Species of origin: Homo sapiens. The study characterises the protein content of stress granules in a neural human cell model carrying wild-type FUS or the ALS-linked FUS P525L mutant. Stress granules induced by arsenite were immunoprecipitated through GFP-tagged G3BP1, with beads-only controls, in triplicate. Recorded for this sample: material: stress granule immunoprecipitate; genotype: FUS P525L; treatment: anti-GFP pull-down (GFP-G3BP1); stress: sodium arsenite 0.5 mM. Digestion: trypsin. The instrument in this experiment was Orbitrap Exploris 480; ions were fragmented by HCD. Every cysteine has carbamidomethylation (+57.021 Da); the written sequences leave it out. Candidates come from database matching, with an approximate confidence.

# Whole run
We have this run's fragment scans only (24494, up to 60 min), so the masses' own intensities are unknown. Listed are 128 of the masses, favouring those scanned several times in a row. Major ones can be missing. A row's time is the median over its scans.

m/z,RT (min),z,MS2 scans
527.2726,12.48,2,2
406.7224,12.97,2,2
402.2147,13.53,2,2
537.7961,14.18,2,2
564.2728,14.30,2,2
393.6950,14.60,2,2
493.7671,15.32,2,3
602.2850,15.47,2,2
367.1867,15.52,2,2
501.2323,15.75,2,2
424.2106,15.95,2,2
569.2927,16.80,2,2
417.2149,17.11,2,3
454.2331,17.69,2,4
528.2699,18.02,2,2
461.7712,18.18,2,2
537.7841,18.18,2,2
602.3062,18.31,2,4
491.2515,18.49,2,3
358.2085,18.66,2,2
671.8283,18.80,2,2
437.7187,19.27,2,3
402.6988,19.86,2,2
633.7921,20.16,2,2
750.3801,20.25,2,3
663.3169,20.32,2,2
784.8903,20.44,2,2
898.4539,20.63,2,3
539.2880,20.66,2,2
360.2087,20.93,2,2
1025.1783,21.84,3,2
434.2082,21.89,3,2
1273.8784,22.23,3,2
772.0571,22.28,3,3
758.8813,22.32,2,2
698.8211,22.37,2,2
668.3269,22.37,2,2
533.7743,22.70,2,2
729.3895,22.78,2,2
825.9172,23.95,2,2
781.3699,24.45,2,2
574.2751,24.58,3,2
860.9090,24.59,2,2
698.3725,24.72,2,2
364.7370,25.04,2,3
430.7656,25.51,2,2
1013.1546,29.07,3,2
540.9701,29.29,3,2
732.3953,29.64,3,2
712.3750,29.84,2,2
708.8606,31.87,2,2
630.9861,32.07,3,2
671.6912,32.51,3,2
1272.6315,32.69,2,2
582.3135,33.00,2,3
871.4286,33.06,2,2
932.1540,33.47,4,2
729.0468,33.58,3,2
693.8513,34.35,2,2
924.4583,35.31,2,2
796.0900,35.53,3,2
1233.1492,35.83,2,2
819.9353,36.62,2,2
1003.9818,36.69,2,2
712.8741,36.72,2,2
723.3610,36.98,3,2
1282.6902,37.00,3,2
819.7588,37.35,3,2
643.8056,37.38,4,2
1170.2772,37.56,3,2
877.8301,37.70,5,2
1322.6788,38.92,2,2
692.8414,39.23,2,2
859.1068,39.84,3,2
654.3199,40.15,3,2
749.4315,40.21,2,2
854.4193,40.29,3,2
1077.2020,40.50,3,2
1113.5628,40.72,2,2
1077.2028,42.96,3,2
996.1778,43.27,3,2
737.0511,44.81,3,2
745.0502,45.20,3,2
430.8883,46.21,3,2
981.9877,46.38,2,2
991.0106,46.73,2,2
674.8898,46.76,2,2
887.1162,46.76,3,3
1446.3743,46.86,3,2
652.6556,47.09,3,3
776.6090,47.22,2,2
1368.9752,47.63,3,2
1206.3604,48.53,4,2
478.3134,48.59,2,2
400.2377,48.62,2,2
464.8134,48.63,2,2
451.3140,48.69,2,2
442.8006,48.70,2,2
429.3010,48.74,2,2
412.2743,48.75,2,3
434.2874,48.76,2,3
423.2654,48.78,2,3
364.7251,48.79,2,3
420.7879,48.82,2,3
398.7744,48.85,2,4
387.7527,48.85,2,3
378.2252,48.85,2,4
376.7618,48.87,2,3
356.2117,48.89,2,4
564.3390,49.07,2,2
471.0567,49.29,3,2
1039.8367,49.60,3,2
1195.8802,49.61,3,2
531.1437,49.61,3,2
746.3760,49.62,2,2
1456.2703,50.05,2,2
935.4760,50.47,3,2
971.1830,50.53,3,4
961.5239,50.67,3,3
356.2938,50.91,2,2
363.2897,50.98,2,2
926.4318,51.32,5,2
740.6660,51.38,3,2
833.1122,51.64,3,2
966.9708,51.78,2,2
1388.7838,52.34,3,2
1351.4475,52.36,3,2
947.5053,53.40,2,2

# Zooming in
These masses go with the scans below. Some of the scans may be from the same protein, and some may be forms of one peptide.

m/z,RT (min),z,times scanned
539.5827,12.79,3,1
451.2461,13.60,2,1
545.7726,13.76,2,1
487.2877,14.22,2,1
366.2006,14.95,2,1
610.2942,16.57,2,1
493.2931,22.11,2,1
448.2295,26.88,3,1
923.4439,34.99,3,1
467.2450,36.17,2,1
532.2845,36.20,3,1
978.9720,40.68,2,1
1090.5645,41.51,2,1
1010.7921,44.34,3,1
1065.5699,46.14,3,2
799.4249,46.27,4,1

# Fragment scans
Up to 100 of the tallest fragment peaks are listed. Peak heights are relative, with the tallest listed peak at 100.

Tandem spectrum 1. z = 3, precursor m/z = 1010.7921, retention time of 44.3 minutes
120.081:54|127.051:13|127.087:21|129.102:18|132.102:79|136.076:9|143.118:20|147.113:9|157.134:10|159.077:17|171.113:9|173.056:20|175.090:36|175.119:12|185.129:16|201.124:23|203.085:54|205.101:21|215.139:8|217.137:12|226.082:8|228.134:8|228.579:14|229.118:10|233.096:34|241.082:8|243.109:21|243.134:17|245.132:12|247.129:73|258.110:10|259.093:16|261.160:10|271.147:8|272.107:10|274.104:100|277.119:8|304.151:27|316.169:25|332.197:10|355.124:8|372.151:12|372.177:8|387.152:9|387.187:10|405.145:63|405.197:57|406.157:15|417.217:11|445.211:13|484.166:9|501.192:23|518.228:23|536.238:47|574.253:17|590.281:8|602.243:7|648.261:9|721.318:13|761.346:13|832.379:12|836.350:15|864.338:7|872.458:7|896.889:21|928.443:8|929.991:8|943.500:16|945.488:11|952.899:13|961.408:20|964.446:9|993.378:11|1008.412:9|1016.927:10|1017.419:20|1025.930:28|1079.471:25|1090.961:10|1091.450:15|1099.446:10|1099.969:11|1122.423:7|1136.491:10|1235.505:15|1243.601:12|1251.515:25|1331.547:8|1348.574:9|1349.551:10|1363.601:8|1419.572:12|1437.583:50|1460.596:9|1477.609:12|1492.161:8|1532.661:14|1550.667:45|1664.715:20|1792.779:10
Likeliest peptide: AMIEEFDKDGDGEINQEEFIAIMTGDI (99%)
Fragment annotation:
274.104: internal TGD
132.102: y1
247.129: y2
405.145: internal MTGD
405.197: y4
120.081: imm F
203.085: b2
1437.583: b13
536.238: y5
1550.667: b14
175.090: a2
233.096: internal MT
1025.930: b18(2+)
304.151: y3
316.169: b3
1079.471: b9
1251.515: b11
501.192: internal NQEE
518.228: y5-H2O
243.109: internal NQ
896.889: b16(2+)
205.101: internal MT-CO
1017.419: b18-NH3(2+)
1664.715: b15
173.056: internal DG
961.408: b17(2+)
159.077: internal TG
574.253: b5
243.134: internal IE
185.129: internal IA
259.093: internal EE
836.350: b7
406.157: internal EEF
1532.661: b14-H2O
721.318: b6
445.211: b4
952.899: b17-NH3(2+)
372.151: internal NQE
245.132: internal MI
217.137: internal MI-CO
1419.572: b13-H2O
417.217: a4
157.134: internal IA-CO
1136.491: b10
1090.961: b19-NH3(2+)
332.197: internal FIA
258.110: internal QE
1792.779: b16
261.160: internal FI
1016.927: b18-H2O(2+)
229.118: y2-H2O
387.187: y4-H2O
964.446: b8
387.152: internal QEE
228.134: internal IN
277.119: internal EF
372.177: internal IEE
241.082: internal EE-H2O
215.139: internal IE-CO

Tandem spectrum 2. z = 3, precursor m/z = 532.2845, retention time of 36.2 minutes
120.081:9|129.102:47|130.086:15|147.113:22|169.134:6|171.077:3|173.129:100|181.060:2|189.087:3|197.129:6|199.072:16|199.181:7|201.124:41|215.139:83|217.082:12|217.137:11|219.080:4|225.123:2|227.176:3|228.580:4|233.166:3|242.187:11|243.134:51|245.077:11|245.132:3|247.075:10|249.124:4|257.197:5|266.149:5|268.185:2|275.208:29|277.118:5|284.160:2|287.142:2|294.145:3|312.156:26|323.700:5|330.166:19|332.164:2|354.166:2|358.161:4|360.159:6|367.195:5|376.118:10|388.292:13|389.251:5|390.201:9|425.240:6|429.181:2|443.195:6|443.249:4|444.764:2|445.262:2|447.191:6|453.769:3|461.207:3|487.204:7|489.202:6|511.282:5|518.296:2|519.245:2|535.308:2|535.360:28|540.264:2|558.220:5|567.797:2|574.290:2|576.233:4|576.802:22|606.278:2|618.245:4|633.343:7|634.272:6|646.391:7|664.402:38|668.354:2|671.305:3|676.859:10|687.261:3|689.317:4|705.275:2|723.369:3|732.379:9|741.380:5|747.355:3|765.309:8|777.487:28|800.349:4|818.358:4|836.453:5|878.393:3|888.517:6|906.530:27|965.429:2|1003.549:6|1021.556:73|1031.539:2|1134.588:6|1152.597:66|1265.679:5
Likeliest peptide: IESLMDEIEFLKK (99%)
Fragment annotation:
173.129: internal SL-CO
215.139: a2
1021.556: y8
1152.597: y9
243.134: b2
129.102: y1-H2O
201.124: internal SL
664.402: y5
275.208: y2
535.360: y4
777.487: y6
906.530: y7
312.156: b3-H2O
147.113: y1
576.802: y9(2+)
330.166: b3
199.072: internal ES-H2O
130.086: y1-NH3
388.292: y3
217.082: internal ES
217.137: internal LM-CO
245.077: internal DE
242.187: internal LK
676.859: y11(2+)
247.075: internal MD
376.118: internal MDE
120.081: imm F
390.201: internal IEF
732.379: y12-H2O(2+)
646.391: y5-H2O
487.204: internal DEIE
633.343: y10(2+)
888.517: y7-H2O
1003.549: y8-H2O
360.159: internal LMD
1134.588: y9-H2O
425.240: b4-H2O
447.191: internal SLMD
489.202: internal LMDE
277.118: internal EF
511.282: y8(2+)
1265.679: y10
257.197: y2-H2O
741.380: y12(2+)
323.700: y5-H2O(2+)
389.251: y6(2+)
818.358: b7
800.349: b7-H2O
689.317: b6
219.080: internal MD-CO
249.124: internal EF-CO
443.249: b4
358.161: internal DEI
245.132: internal LM
189.087: internal ES-CO
461.207: internal ESLM
671.305: b6-H2O
453.769: y7(2+)
445.262: y7-H2O(2+)+i
268.185: y4(2+)
444.764: y7-H2O(2+)
518.296: internal EFLK
574.290: b5
567.797: y9-H2O(2+)
519.245: internal EIEF
332.164: internal SLM
225.123: b2-H2O

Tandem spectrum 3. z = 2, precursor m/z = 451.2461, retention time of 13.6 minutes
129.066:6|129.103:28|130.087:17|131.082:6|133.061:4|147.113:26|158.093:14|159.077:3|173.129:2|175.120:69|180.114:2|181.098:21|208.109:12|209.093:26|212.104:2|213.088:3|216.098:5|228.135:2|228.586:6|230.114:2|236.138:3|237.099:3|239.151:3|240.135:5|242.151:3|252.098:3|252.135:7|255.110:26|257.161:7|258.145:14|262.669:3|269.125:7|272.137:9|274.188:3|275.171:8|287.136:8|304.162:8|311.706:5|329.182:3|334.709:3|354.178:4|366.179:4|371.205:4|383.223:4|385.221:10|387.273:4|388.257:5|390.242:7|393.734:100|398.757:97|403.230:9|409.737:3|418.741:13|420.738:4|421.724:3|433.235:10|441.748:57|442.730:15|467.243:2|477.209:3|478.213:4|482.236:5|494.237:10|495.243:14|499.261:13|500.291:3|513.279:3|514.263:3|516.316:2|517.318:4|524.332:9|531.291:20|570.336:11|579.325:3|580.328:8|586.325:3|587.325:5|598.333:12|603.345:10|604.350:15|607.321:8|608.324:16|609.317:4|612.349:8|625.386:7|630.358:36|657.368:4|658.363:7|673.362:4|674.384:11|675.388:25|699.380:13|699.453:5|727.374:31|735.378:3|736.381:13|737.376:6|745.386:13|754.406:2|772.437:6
Likeliest peptide: DRVQVER (99%)
Fragment annotation:
393.734: y6(2+)
175.120: y1
630.358: y5
727.374: b6
255.110: b2-NH3
531.291: y4
442.730: parent-NH3(2+)
158.093: y1-NH3
499.261: b4
699.380: a6
598.333: b5
570.336: a5
385.221: y3-H2O
403.230: y3
272.137: b2
304.162: y2
287.136: y2-NH3
612.349: y5-H2O
482.236: b4-NH3
371.205: b3
354.178: b3-NH3
514.263: y4-NH3
513.279: y4-H2O
Probably co-isolated: QPASQLQK [z=2] - y1 147.113, y2 275.171, y3 388.257, y4 516.316, y5 603.345, y6 674.384

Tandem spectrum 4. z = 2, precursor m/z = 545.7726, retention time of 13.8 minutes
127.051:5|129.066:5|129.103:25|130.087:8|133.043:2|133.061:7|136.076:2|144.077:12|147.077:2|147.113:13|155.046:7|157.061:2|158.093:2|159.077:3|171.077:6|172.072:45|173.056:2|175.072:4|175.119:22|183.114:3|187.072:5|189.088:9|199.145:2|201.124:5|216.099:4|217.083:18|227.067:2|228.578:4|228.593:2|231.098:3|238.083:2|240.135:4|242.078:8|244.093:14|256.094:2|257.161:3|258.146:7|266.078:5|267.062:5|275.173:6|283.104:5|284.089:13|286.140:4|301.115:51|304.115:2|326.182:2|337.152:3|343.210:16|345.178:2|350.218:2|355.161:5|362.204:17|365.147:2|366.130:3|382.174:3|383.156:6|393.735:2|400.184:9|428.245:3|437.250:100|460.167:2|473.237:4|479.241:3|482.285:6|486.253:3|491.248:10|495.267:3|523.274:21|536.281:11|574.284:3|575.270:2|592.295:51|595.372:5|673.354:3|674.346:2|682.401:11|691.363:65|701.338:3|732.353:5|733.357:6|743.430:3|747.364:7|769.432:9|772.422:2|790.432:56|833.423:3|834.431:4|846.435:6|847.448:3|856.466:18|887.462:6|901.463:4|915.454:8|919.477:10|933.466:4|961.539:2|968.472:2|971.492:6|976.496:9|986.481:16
Likeliest peptide: NGEVVTESQK (99%)
Fragment annotation:
691.363: y6
790.432: y7
301.115: b3
592.295: y5
172.072: b2
129.103: y1-H2O
217.083: internal ES
362.204: y3
284.089: b3-NH3
147.113: y1
144.077: a2
491.248: y4
919.477: y8
189.088: internal ES-CO
976.496: y9
400.184: b4
130.087: y1-NH3
258.146: y2-NH3
155.046: b2-NH3
383.156: b4-NH3
275.173: y2
187.072: internal GE
201.124: internal VT
283.104: b3-H2O
473.237: y4-H2O
901.463: y8-H2O
286.140: internal GEV
216.099: internal SQ
231.098: internal TE
673.354: y6-H2O
183.114: internal VT-H2O
257.161: y2-H2O
574.284: y5-H2O
159.077: internal GE-CO
382.174: b4-H2O
575.270: y5-NH3
345.178: y3-NH3
772.422: y7-H2O
199.145: internal VV

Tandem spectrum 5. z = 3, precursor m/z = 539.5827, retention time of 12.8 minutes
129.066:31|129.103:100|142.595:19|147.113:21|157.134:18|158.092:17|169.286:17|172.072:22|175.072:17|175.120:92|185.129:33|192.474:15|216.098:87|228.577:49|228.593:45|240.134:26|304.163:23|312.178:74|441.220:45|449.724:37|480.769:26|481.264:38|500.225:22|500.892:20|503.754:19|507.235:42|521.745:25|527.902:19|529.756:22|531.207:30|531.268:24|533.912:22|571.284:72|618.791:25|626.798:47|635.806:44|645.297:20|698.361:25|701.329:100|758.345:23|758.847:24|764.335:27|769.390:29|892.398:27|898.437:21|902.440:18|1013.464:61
Likeliest peptide: TNMEKDEAEKEHR (99%)
Fragment annotation:
701.329: y11(2+)
175.120: y1
216.098: b2
312.178: y2
571.284: y9(2+)
1013.464: y8
626.798: y10-H2O(2+)
441.220: y3
635.806: y10(2+)
507.235: y8(2+)
449.724: y7(2+)
769.390: y6
698.361: y5
758.847: y12(2+)+i
758.345: y12(2+)
533.912: parent-NH3(3+)
898.437: y7
158.092: y1-NH3

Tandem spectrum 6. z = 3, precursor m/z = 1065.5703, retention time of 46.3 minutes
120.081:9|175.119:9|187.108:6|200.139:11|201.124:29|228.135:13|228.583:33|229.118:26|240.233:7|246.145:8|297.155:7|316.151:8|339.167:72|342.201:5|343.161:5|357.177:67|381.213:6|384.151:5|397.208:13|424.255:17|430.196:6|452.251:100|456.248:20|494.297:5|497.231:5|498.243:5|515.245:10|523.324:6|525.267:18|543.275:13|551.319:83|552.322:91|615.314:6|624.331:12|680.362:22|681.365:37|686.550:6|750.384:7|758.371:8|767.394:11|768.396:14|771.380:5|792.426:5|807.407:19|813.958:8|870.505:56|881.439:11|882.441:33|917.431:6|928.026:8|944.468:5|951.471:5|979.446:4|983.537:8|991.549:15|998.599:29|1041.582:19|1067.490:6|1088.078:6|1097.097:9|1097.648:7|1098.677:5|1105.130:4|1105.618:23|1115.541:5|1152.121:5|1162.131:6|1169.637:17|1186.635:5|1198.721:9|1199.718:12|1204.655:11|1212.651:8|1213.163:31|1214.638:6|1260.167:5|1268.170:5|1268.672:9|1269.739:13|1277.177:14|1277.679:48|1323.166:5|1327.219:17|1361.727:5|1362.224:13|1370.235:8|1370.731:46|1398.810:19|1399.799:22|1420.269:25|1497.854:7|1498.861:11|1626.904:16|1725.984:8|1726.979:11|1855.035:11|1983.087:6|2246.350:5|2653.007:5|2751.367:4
Likeliest peptide: DLQVSVESQQVQQVEVEATVKPELTAALR (99%)
Fragment annotation:
339.167: b3-H2O
357.177: b3
870.505: y8
201.124: a2
998.599: y9
229.118: b2
456.248: b4
1398.810: y13
525.267: b5-H2O
1626.904: y15
991.549: y18(2+)
1277.177: y23(2+)
543.275: b5
1269.739: y12
1362.224: y25-NH3(2+)+i
624.331: b6-H2O
1199.718: y11+i
1726.979: y16+i
1498.861: y14+i
1268.672: y23-NH3(2+)
175.119: y1
1198.721: y11
813.958: y15(2+)
1725.984: y16
1370.235: y25(2+)
1212.651: y22(2+)
316.151: internal SVE
1097.648: y10
1497.854: y14
771.380: b7
1268.170: y23-H2O(2+)
1361.727: y25-NH3(2+)
1105.130: y20(2+)

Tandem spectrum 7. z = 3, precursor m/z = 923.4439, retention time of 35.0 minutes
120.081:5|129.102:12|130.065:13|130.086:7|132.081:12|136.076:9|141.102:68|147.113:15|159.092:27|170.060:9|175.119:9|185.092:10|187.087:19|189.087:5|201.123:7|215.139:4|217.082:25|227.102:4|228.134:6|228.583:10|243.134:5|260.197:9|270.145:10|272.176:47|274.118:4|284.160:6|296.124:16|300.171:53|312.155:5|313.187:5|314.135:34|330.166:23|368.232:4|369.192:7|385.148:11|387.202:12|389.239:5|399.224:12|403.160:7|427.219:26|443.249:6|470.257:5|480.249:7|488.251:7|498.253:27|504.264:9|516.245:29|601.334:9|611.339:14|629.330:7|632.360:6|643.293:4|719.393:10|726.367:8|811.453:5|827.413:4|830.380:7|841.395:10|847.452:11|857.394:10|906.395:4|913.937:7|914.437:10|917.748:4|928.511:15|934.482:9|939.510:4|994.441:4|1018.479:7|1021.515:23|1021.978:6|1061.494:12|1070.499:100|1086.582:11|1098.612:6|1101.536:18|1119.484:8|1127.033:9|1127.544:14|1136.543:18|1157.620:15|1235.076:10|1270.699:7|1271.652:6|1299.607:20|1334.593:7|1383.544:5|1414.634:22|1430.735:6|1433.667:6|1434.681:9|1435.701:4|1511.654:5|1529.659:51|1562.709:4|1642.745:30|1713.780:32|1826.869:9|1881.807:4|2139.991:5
Likeliest peptide: LWSEIPSEIAIDDYDSSGASKDEIK (99%)
Fragment annotation:
1070.499: y20(2+)
300.171: b2
1529.659: y14
272.176: a2
314.135: internal PSE
1713.780: y16
1642.745: y15
516.245: b4
159.092: imm W
498.253: internal PSEIA
427.219: internal SEIP
217.082: internal SE
1021.515: y10
330.166: internal SEI
1414.634: y13
1299.607: y12
1136.543: y11
296.124: internal PSE-H2O
147.113: y1
611.339: internal PSEIAI
1127.544: y21(2+)+i
387.202: b3
1061.494: y20-H2O(2+)
129.102: y1-H2O
847.452: y8
385.148: internal WSE-H2O
719.393: y6
857.394: y16(2+)
185.092: internal PS
914.437: y17(2+)+i
1235.076: y23(2+)
601.334: a5
136.076: imm Y
504.264: y4
1826.869: y17
934.482: y9
260.197: y2
1127.033: y21(2+)
403.160: internal WSE
488.251: a4
913.937: y17(2+)
629.330: b5
369.192: b3-H2O
130.086: y1-NH3
632.360: y5
1021.978: y19(2+)
1511.654: y14-H2O
312.155: internal SEI-H2O
189.087: internal SE-CO
2139.991: y20
389.239: y3
243.134: internal EI
274.118: internal WS
215.139: internal EI-CO

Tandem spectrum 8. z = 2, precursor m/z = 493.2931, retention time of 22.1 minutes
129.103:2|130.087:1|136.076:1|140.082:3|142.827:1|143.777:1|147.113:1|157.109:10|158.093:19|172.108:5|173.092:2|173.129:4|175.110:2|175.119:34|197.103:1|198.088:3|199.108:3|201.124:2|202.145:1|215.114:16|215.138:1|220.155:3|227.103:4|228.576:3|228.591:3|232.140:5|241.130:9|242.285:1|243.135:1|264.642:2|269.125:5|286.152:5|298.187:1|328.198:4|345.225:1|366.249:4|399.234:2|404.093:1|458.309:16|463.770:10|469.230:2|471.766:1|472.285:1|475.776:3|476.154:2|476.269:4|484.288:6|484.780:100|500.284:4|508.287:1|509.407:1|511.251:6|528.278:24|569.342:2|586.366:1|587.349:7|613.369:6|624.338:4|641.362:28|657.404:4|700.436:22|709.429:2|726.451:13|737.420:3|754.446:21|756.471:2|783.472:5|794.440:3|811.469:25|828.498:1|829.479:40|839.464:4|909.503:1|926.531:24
Likeliest peptide: RELELLGR (99%)
Fragment annotation:
484.780: parent-NH3(2+)
829.479: y7
175.119: y1
641.362: b5
811.469: b7
528.278: b4
700.436: y6
754.446: b6
158.093: y1-NH3
458.309: y4
215.114: y2-NH3
726.451: a6
157.109: y1-H2O
587.349: y5
511.251: b4-NH3
613.369: a5
484.288: parent-H2O(2+)
783.472: a7
269.125: b2-NH3
286.152: b2
232.140: y2
624.338: b5-NH3
328.198: y3-NH3
500.284: a4
737.420: b6-NH3
794.440: b7-NH3
399.234: b3
569.342: y5-H2O
264.642: b4(2+)
345.225: y3
215.138: internal EL-CO
243.135: internal EL

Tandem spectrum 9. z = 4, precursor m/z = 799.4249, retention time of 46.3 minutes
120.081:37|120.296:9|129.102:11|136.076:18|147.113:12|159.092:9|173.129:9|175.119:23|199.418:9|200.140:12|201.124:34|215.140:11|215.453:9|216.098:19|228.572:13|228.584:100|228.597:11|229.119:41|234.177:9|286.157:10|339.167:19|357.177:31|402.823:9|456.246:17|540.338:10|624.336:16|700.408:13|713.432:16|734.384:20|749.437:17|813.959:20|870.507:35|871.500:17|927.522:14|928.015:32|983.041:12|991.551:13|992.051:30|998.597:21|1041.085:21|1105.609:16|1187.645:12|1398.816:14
Same neutral mass as scan 6, at another charge and at about the same time. Recurring here: scan 6's b2, b3, b4, y1, y8, y9, y15(2+) and y18(2+).
Likeliest peptide: DLQVSVESQQVQQVEVEATVKPELTAALR (90%)
Fragment annotation:
229.119: b2
870.507: y8
201.124: a2
357.177: b3
992.051: y18(2+)+i
175.119: y1
998.597: y9
1041.085: y19(2+)
813.959: y15(2+)
216.098: internal SQ
339.167: b3-H2O
456.246: b4
749.437: y14(2+)
624.336: b6-H2O
927.522: y17(2+)
991.551: y18(2+)
983.041: y18-NH3(2+)
215.140: internal LT
540.338: y10-H2O(2+)

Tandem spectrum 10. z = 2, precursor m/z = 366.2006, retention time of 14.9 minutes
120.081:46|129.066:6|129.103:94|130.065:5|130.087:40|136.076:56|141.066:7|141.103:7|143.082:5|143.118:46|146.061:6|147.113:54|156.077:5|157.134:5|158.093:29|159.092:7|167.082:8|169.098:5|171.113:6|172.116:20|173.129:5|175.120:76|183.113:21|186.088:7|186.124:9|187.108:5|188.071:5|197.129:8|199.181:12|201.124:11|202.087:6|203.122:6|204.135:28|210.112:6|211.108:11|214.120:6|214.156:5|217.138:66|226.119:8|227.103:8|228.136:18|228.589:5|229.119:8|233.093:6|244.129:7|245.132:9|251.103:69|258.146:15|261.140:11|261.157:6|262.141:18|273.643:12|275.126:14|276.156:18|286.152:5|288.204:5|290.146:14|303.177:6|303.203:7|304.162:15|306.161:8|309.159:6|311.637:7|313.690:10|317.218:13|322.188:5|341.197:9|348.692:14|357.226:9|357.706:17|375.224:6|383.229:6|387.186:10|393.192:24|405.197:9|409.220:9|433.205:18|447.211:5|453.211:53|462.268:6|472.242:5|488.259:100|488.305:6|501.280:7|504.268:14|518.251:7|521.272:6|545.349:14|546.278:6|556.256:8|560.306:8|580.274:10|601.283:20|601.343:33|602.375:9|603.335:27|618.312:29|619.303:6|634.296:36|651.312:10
Likeliest peptide: KGGWAGR (35%)
Fragment annotation:
175.120: y1
158.093: y1-NH3
273.643: y5(2+)
245.132: y4(2+)
186.124: b2
226.119: b3-NH3
159.092: imm W
303.177: y3
546.278: y5
286.152: y3-NH3
169.098: b2-NH3

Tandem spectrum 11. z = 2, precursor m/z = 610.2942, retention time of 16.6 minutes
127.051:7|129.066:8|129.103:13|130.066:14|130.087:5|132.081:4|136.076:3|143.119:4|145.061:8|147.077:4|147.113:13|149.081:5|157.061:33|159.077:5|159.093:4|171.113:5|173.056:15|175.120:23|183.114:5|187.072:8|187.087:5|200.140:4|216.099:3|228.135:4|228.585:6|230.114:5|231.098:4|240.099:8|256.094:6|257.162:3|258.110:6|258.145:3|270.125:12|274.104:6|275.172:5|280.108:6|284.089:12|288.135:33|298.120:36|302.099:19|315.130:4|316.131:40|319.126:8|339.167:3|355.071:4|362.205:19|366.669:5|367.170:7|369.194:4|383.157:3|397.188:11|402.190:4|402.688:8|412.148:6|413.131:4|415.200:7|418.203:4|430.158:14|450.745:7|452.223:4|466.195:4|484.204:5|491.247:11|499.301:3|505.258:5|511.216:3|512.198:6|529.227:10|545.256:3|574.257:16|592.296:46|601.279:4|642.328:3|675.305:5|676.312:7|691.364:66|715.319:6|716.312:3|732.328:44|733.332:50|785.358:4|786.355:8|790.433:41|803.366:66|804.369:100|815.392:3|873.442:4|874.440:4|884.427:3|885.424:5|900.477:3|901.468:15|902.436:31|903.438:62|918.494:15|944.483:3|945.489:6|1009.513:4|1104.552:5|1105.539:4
Likeliest peptide: N[+0.9840]GEQVVTESQK (98%)
Fragment annotation:
691.364: y6
592.296: y5
790.433: y7
288.135: y5-NH3(2+)
302.099: b3
362.205: y3
918.494: y8
173.056: b2
901.468: y8-NH3
430.158: b4
129.103: y1-H2O
147.113: y1
284.089: b3-H2O
491.247: y4
529.227: b5
145.061: a2
450.745: y8-H2O(2+)
412.148: b4-H2O
274.104: a3
512.198: b5-NH3
275.172: y2
130.087: y1-NH3
1104.552: y10
413.131: b4-NH3
315.130: internal GEQ
511.216: b5-H2O
257.162: y2-H2O
900.477: y8-H2O
258.145: y2-NH3

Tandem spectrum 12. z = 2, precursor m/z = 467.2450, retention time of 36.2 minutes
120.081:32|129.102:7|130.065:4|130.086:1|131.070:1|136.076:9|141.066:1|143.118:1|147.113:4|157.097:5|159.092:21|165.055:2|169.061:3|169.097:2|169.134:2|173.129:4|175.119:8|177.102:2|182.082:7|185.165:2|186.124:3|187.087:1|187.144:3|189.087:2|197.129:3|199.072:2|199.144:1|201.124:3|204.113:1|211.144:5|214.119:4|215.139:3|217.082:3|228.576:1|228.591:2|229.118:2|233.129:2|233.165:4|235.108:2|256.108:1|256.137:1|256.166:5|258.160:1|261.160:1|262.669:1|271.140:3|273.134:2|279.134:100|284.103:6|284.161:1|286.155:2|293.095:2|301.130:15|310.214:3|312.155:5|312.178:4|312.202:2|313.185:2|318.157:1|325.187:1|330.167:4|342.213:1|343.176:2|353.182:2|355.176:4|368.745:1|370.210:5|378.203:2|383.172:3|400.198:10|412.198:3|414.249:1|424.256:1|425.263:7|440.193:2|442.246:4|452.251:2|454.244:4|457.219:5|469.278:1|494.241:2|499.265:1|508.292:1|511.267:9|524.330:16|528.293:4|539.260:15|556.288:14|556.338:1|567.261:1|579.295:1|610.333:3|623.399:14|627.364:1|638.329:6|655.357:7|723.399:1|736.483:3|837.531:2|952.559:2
Likeliest peptide: VGVWNVPY (98%)
Fragment annotation:
279.134: y2
159.092: imm W
301.130: internal WN
539.260: b5-NH3
556.288: b5
400.198: internal VWN
136.076: imm Y
182.082: y1
655.357: b6
129.102: a2
638.329: b6-NH3
457.219: internal GVWN
256.166: b3
157.097: b2
442.246: b4
214.119: internal NV
528.293: a5
186.124: internal NV-CO
197.129: internal VP
378.203: y3
286.155: internal VW
169.134: internal VP-CO
273.134: internal WN-CO
343.176: internal GVW
414.249: a4
499.265: internal VWNV
627.364: a6
258.160: internal VW-CO

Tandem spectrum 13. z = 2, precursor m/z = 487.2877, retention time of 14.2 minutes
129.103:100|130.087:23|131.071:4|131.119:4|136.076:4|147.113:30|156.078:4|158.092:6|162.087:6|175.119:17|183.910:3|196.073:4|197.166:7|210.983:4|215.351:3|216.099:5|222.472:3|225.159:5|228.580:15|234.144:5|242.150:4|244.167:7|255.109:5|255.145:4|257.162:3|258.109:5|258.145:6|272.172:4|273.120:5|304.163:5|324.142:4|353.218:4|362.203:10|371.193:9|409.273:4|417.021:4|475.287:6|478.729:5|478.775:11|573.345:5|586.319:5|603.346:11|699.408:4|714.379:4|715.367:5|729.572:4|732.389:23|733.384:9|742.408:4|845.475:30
Likeliest peptide: KLEQISQK (99%)
Fragment annotation:
129.103: y1-H2O
147.113: y1
845.475: y7
130.087: y1-NH3
732.389: y6
603.346: y5
478.775: parent-NH3(2+)
362.203: y3
371.193: internal LEQ
475.287: y4
258.145: y2-NH3
715.367: y6-NH3
586.319: y5-NH3
225.159: b2-NH3
353.218: b3-H2O
699.408: b6
714.379: y6-H2O
257.162: y2-H2O

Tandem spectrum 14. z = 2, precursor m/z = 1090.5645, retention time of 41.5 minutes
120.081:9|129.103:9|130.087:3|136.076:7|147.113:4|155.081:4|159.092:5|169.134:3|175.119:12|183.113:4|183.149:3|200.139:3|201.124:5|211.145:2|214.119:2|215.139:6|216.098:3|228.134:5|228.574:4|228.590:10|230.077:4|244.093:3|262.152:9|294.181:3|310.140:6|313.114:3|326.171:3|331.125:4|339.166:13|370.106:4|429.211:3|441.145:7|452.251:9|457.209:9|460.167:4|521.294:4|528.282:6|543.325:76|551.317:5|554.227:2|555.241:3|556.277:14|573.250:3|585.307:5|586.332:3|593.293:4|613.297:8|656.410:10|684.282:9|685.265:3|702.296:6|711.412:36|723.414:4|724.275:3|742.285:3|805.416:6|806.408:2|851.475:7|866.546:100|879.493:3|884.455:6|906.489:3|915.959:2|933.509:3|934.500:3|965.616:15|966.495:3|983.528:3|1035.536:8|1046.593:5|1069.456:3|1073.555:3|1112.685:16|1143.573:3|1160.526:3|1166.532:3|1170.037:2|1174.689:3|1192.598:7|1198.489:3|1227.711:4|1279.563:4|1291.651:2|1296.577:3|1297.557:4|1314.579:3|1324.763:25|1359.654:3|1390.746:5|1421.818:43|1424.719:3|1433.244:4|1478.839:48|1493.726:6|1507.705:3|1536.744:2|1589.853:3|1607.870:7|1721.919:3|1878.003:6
Likeliest peptide: ELTDNEGPPDFVPIIPALSR (99%)
Fragment annotation:
866.546: y8
543.325: y5
1478.839: y14
1421.818: y13
711.412: y13(2+)
1324.763: y12
1112.685: y10
965.616: y9
556.277: internal PPDFV
175.119: y1
656.410: y6
262.152: y2
684.282: b6-H2O
457.209: internal PPDF
120.081: imm F
1607.870: y15
702.296: b6
215.139: a2
310.140: internal PPD
201.124: internal LS
155.081: internal GP
1297.557: b12-NH3
1227.711: y11
460.167: internal TDNE
183.113: internal LS-H2O
331.125: internal TDN
230.077: internal DN
1507.705: b14-NH3
244.093: internal NE
555.241: b5-H2O
1721.919: y16
573.250: b5
326.171: b3-H2O
1198.489: b11-NH3
1296.577: b12-H2O
313.114: internal TDN-H2O
216.098: internal NE-CO
183.149: internal PI-CO
742.285: b7-NH3
685.265: b6-NH3
1314.579: b12
211.145: internal PI

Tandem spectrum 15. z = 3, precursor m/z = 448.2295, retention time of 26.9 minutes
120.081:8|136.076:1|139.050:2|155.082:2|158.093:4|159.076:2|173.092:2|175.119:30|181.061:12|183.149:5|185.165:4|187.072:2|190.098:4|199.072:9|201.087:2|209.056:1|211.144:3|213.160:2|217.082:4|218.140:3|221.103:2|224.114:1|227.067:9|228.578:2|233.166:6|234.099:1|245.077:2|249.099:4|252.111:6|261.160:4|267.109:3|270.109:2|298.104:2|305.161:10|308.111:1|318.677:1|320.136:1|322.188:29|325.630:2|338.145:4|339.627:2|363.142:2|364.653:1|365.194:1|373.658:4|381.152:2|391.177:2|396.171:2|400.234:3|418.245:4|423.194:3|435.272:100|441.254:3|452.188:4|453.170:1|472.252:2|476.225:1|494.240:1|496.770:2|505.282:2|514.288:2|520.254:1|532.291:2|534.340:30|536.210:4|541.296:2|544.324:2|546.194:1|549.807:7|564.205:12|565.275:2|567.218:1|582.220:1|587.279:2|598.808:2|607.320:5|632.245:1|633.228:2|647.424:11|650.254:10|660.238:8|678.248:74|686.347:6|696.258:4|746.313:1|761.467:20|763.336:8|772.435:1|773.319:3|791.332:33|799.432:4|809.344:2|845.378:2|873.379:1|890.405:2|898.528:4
Likeliest peptide: EDAEHNLVLFR (99%)
Fragment annotation:
435.272: y3
678.248: b6-H2O
791.332: b7-H2O
175.119: y1
534.340: y4
322.188: y2
761.467: y6
564.205: b5-H2O
647.424: y5
305.161: y2-NH3
227.067: b2-H2O
120.081: imm F
549.807: y9(2+)
252.111: internal HN
233.166: internal LF-CO
607.320: y10(2+)
898.528: y7
418.245: y3-NH3
158.093: y1-NH3
338.145: internal AEH
249.099: internal EH-H2O
696.258: b6
261.160: internal LF
185.165: internal LV-CO
452.188: internal AEHN
217.082: a2
218.140: y3(2+)
267.109: internal EH
441.254: y7-NH3(2+)
381.152: internal EHN
890.405: b8-H2O
505.282: y8-H2O(2+)
598.808: y10-NH3(2+)
809.344: b7
363.142: internal EHN-H2O
173.092: internal AE-CO
245.077: b2
541.296: y9-NH3(2+)
201.087: internal AE
159.076: internal DA-CO
339.627: b6-H2O(2+)
213.160: internal LV
514.288: y8(2+)
396.171: b7-H2O(2+)
187.072: internal DA
298.104: b3-H2O
582.220: b5
453.170: internal DAEH
320.136: internal AEH-H2O
494.240: internal EHNL
224.114: internal HN-CO
365.194: internal HNL

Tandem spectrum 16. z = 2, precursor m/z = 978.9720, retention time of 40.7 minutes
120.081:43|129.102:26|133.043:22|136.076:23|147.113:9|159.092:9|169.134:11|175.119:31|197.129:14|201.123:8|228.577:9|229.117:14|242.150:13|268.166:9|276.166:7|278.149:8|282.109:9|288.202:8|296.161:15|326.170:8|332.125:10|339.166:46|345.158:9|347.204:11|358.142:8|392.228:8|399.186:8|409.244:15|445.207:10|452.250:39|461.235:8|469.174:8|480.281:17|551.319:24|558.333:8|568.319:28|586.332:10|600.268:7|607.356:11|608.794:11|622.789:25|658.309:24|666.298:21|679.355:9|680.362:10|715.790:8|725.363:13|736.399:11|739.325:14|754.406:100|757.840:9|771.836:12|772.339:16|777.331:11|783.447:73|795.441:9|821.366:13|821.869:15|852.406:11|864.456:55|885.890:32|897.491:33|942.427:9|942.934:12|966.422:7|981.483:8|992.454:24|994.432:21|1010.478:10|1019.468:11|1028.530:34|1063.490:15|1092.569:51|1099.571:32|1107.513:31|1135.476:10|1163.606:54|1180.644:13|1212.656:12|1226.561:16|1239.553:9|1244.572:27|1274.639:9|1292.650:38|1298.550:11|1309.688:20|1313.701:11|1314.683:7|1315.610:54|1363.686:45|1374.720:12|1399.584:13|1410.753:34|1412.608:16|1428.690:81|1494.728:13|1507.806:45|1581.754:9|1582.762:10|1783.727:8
Likeliest peptide: LDFSMAEALN[+0.9840]QEFLATR (98%)
Fragment annotation:
864.456: y7
1163.606: y10
1092.569: y9
1363.686: y12
120.081: imm F
1292.650: y11
175.119: y1
229.117: b2
1494.728: y13
736.399: y6
347.204: y3
607.356: y5
445.207: b4-H2O
1582.762: y14+i
332.125: internal MAE
1581.754: y14
1274.639: y11-H2O
201.123: a2
276.166: y2

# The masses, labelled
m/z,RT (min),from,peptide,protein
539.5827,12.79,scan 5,TNMEKDEAEKEHR,SDCCAG8
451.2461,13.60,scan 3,DRVQVER,PRPH
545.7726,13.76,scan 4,NGEVVTESQK,PRPH
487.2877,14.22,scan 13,KLEQISQK,SDCCAG8
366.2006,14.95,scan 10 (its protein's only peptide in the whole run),KGGWAGR (only a guess),"MRPL2, if the peptide is right (rests on one peptide)"
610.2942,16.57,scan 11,N[+0.9840]GEQVVTESQK,a variant or close relative of PRPH
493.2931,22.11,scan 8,RELELLGR,PRPH
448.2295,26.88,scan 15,EDAEHNLVLFR,PRPH
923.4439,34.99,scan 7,LWSEIPSEIAIDDYDSSGASKDEIK,ITPR1
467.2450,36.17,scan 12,VGVWNVPY,PLOD1 (or a close relative)
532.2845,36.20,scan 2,IESLMDEIEFLKK,PRPH
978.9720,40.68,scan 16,LDFSMAEALN[+0.9840]QEFLATR,PRPH
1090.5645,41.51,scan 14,ELTDNEGPPDFVPIIPALSR,KIF26A
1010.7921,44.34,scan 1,AMIEEFDKDGDGEINQEEFIAIMTGDI,CETN3
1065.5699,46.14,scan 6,DLQVSVESQQVQQVEVEATVKPELTAALR,PRPH
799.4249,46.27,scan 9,DLQVSVESQQVQQVEVEATVKPELTAALR,PRPH

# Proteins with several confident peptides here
- Scans 2, 3, 4, 6, 8, 9, 11, 15 and 16: 8 peptides of Peripherin (PRPH, P41219) or of its close relatives.
- Scans 5 and 13: 2 peptides of Serologically defined colon cancer antigen 8 (SDCCAG8, Q86SQ7). These scans cover residues 464-476 and 609-616 of its 713 residues.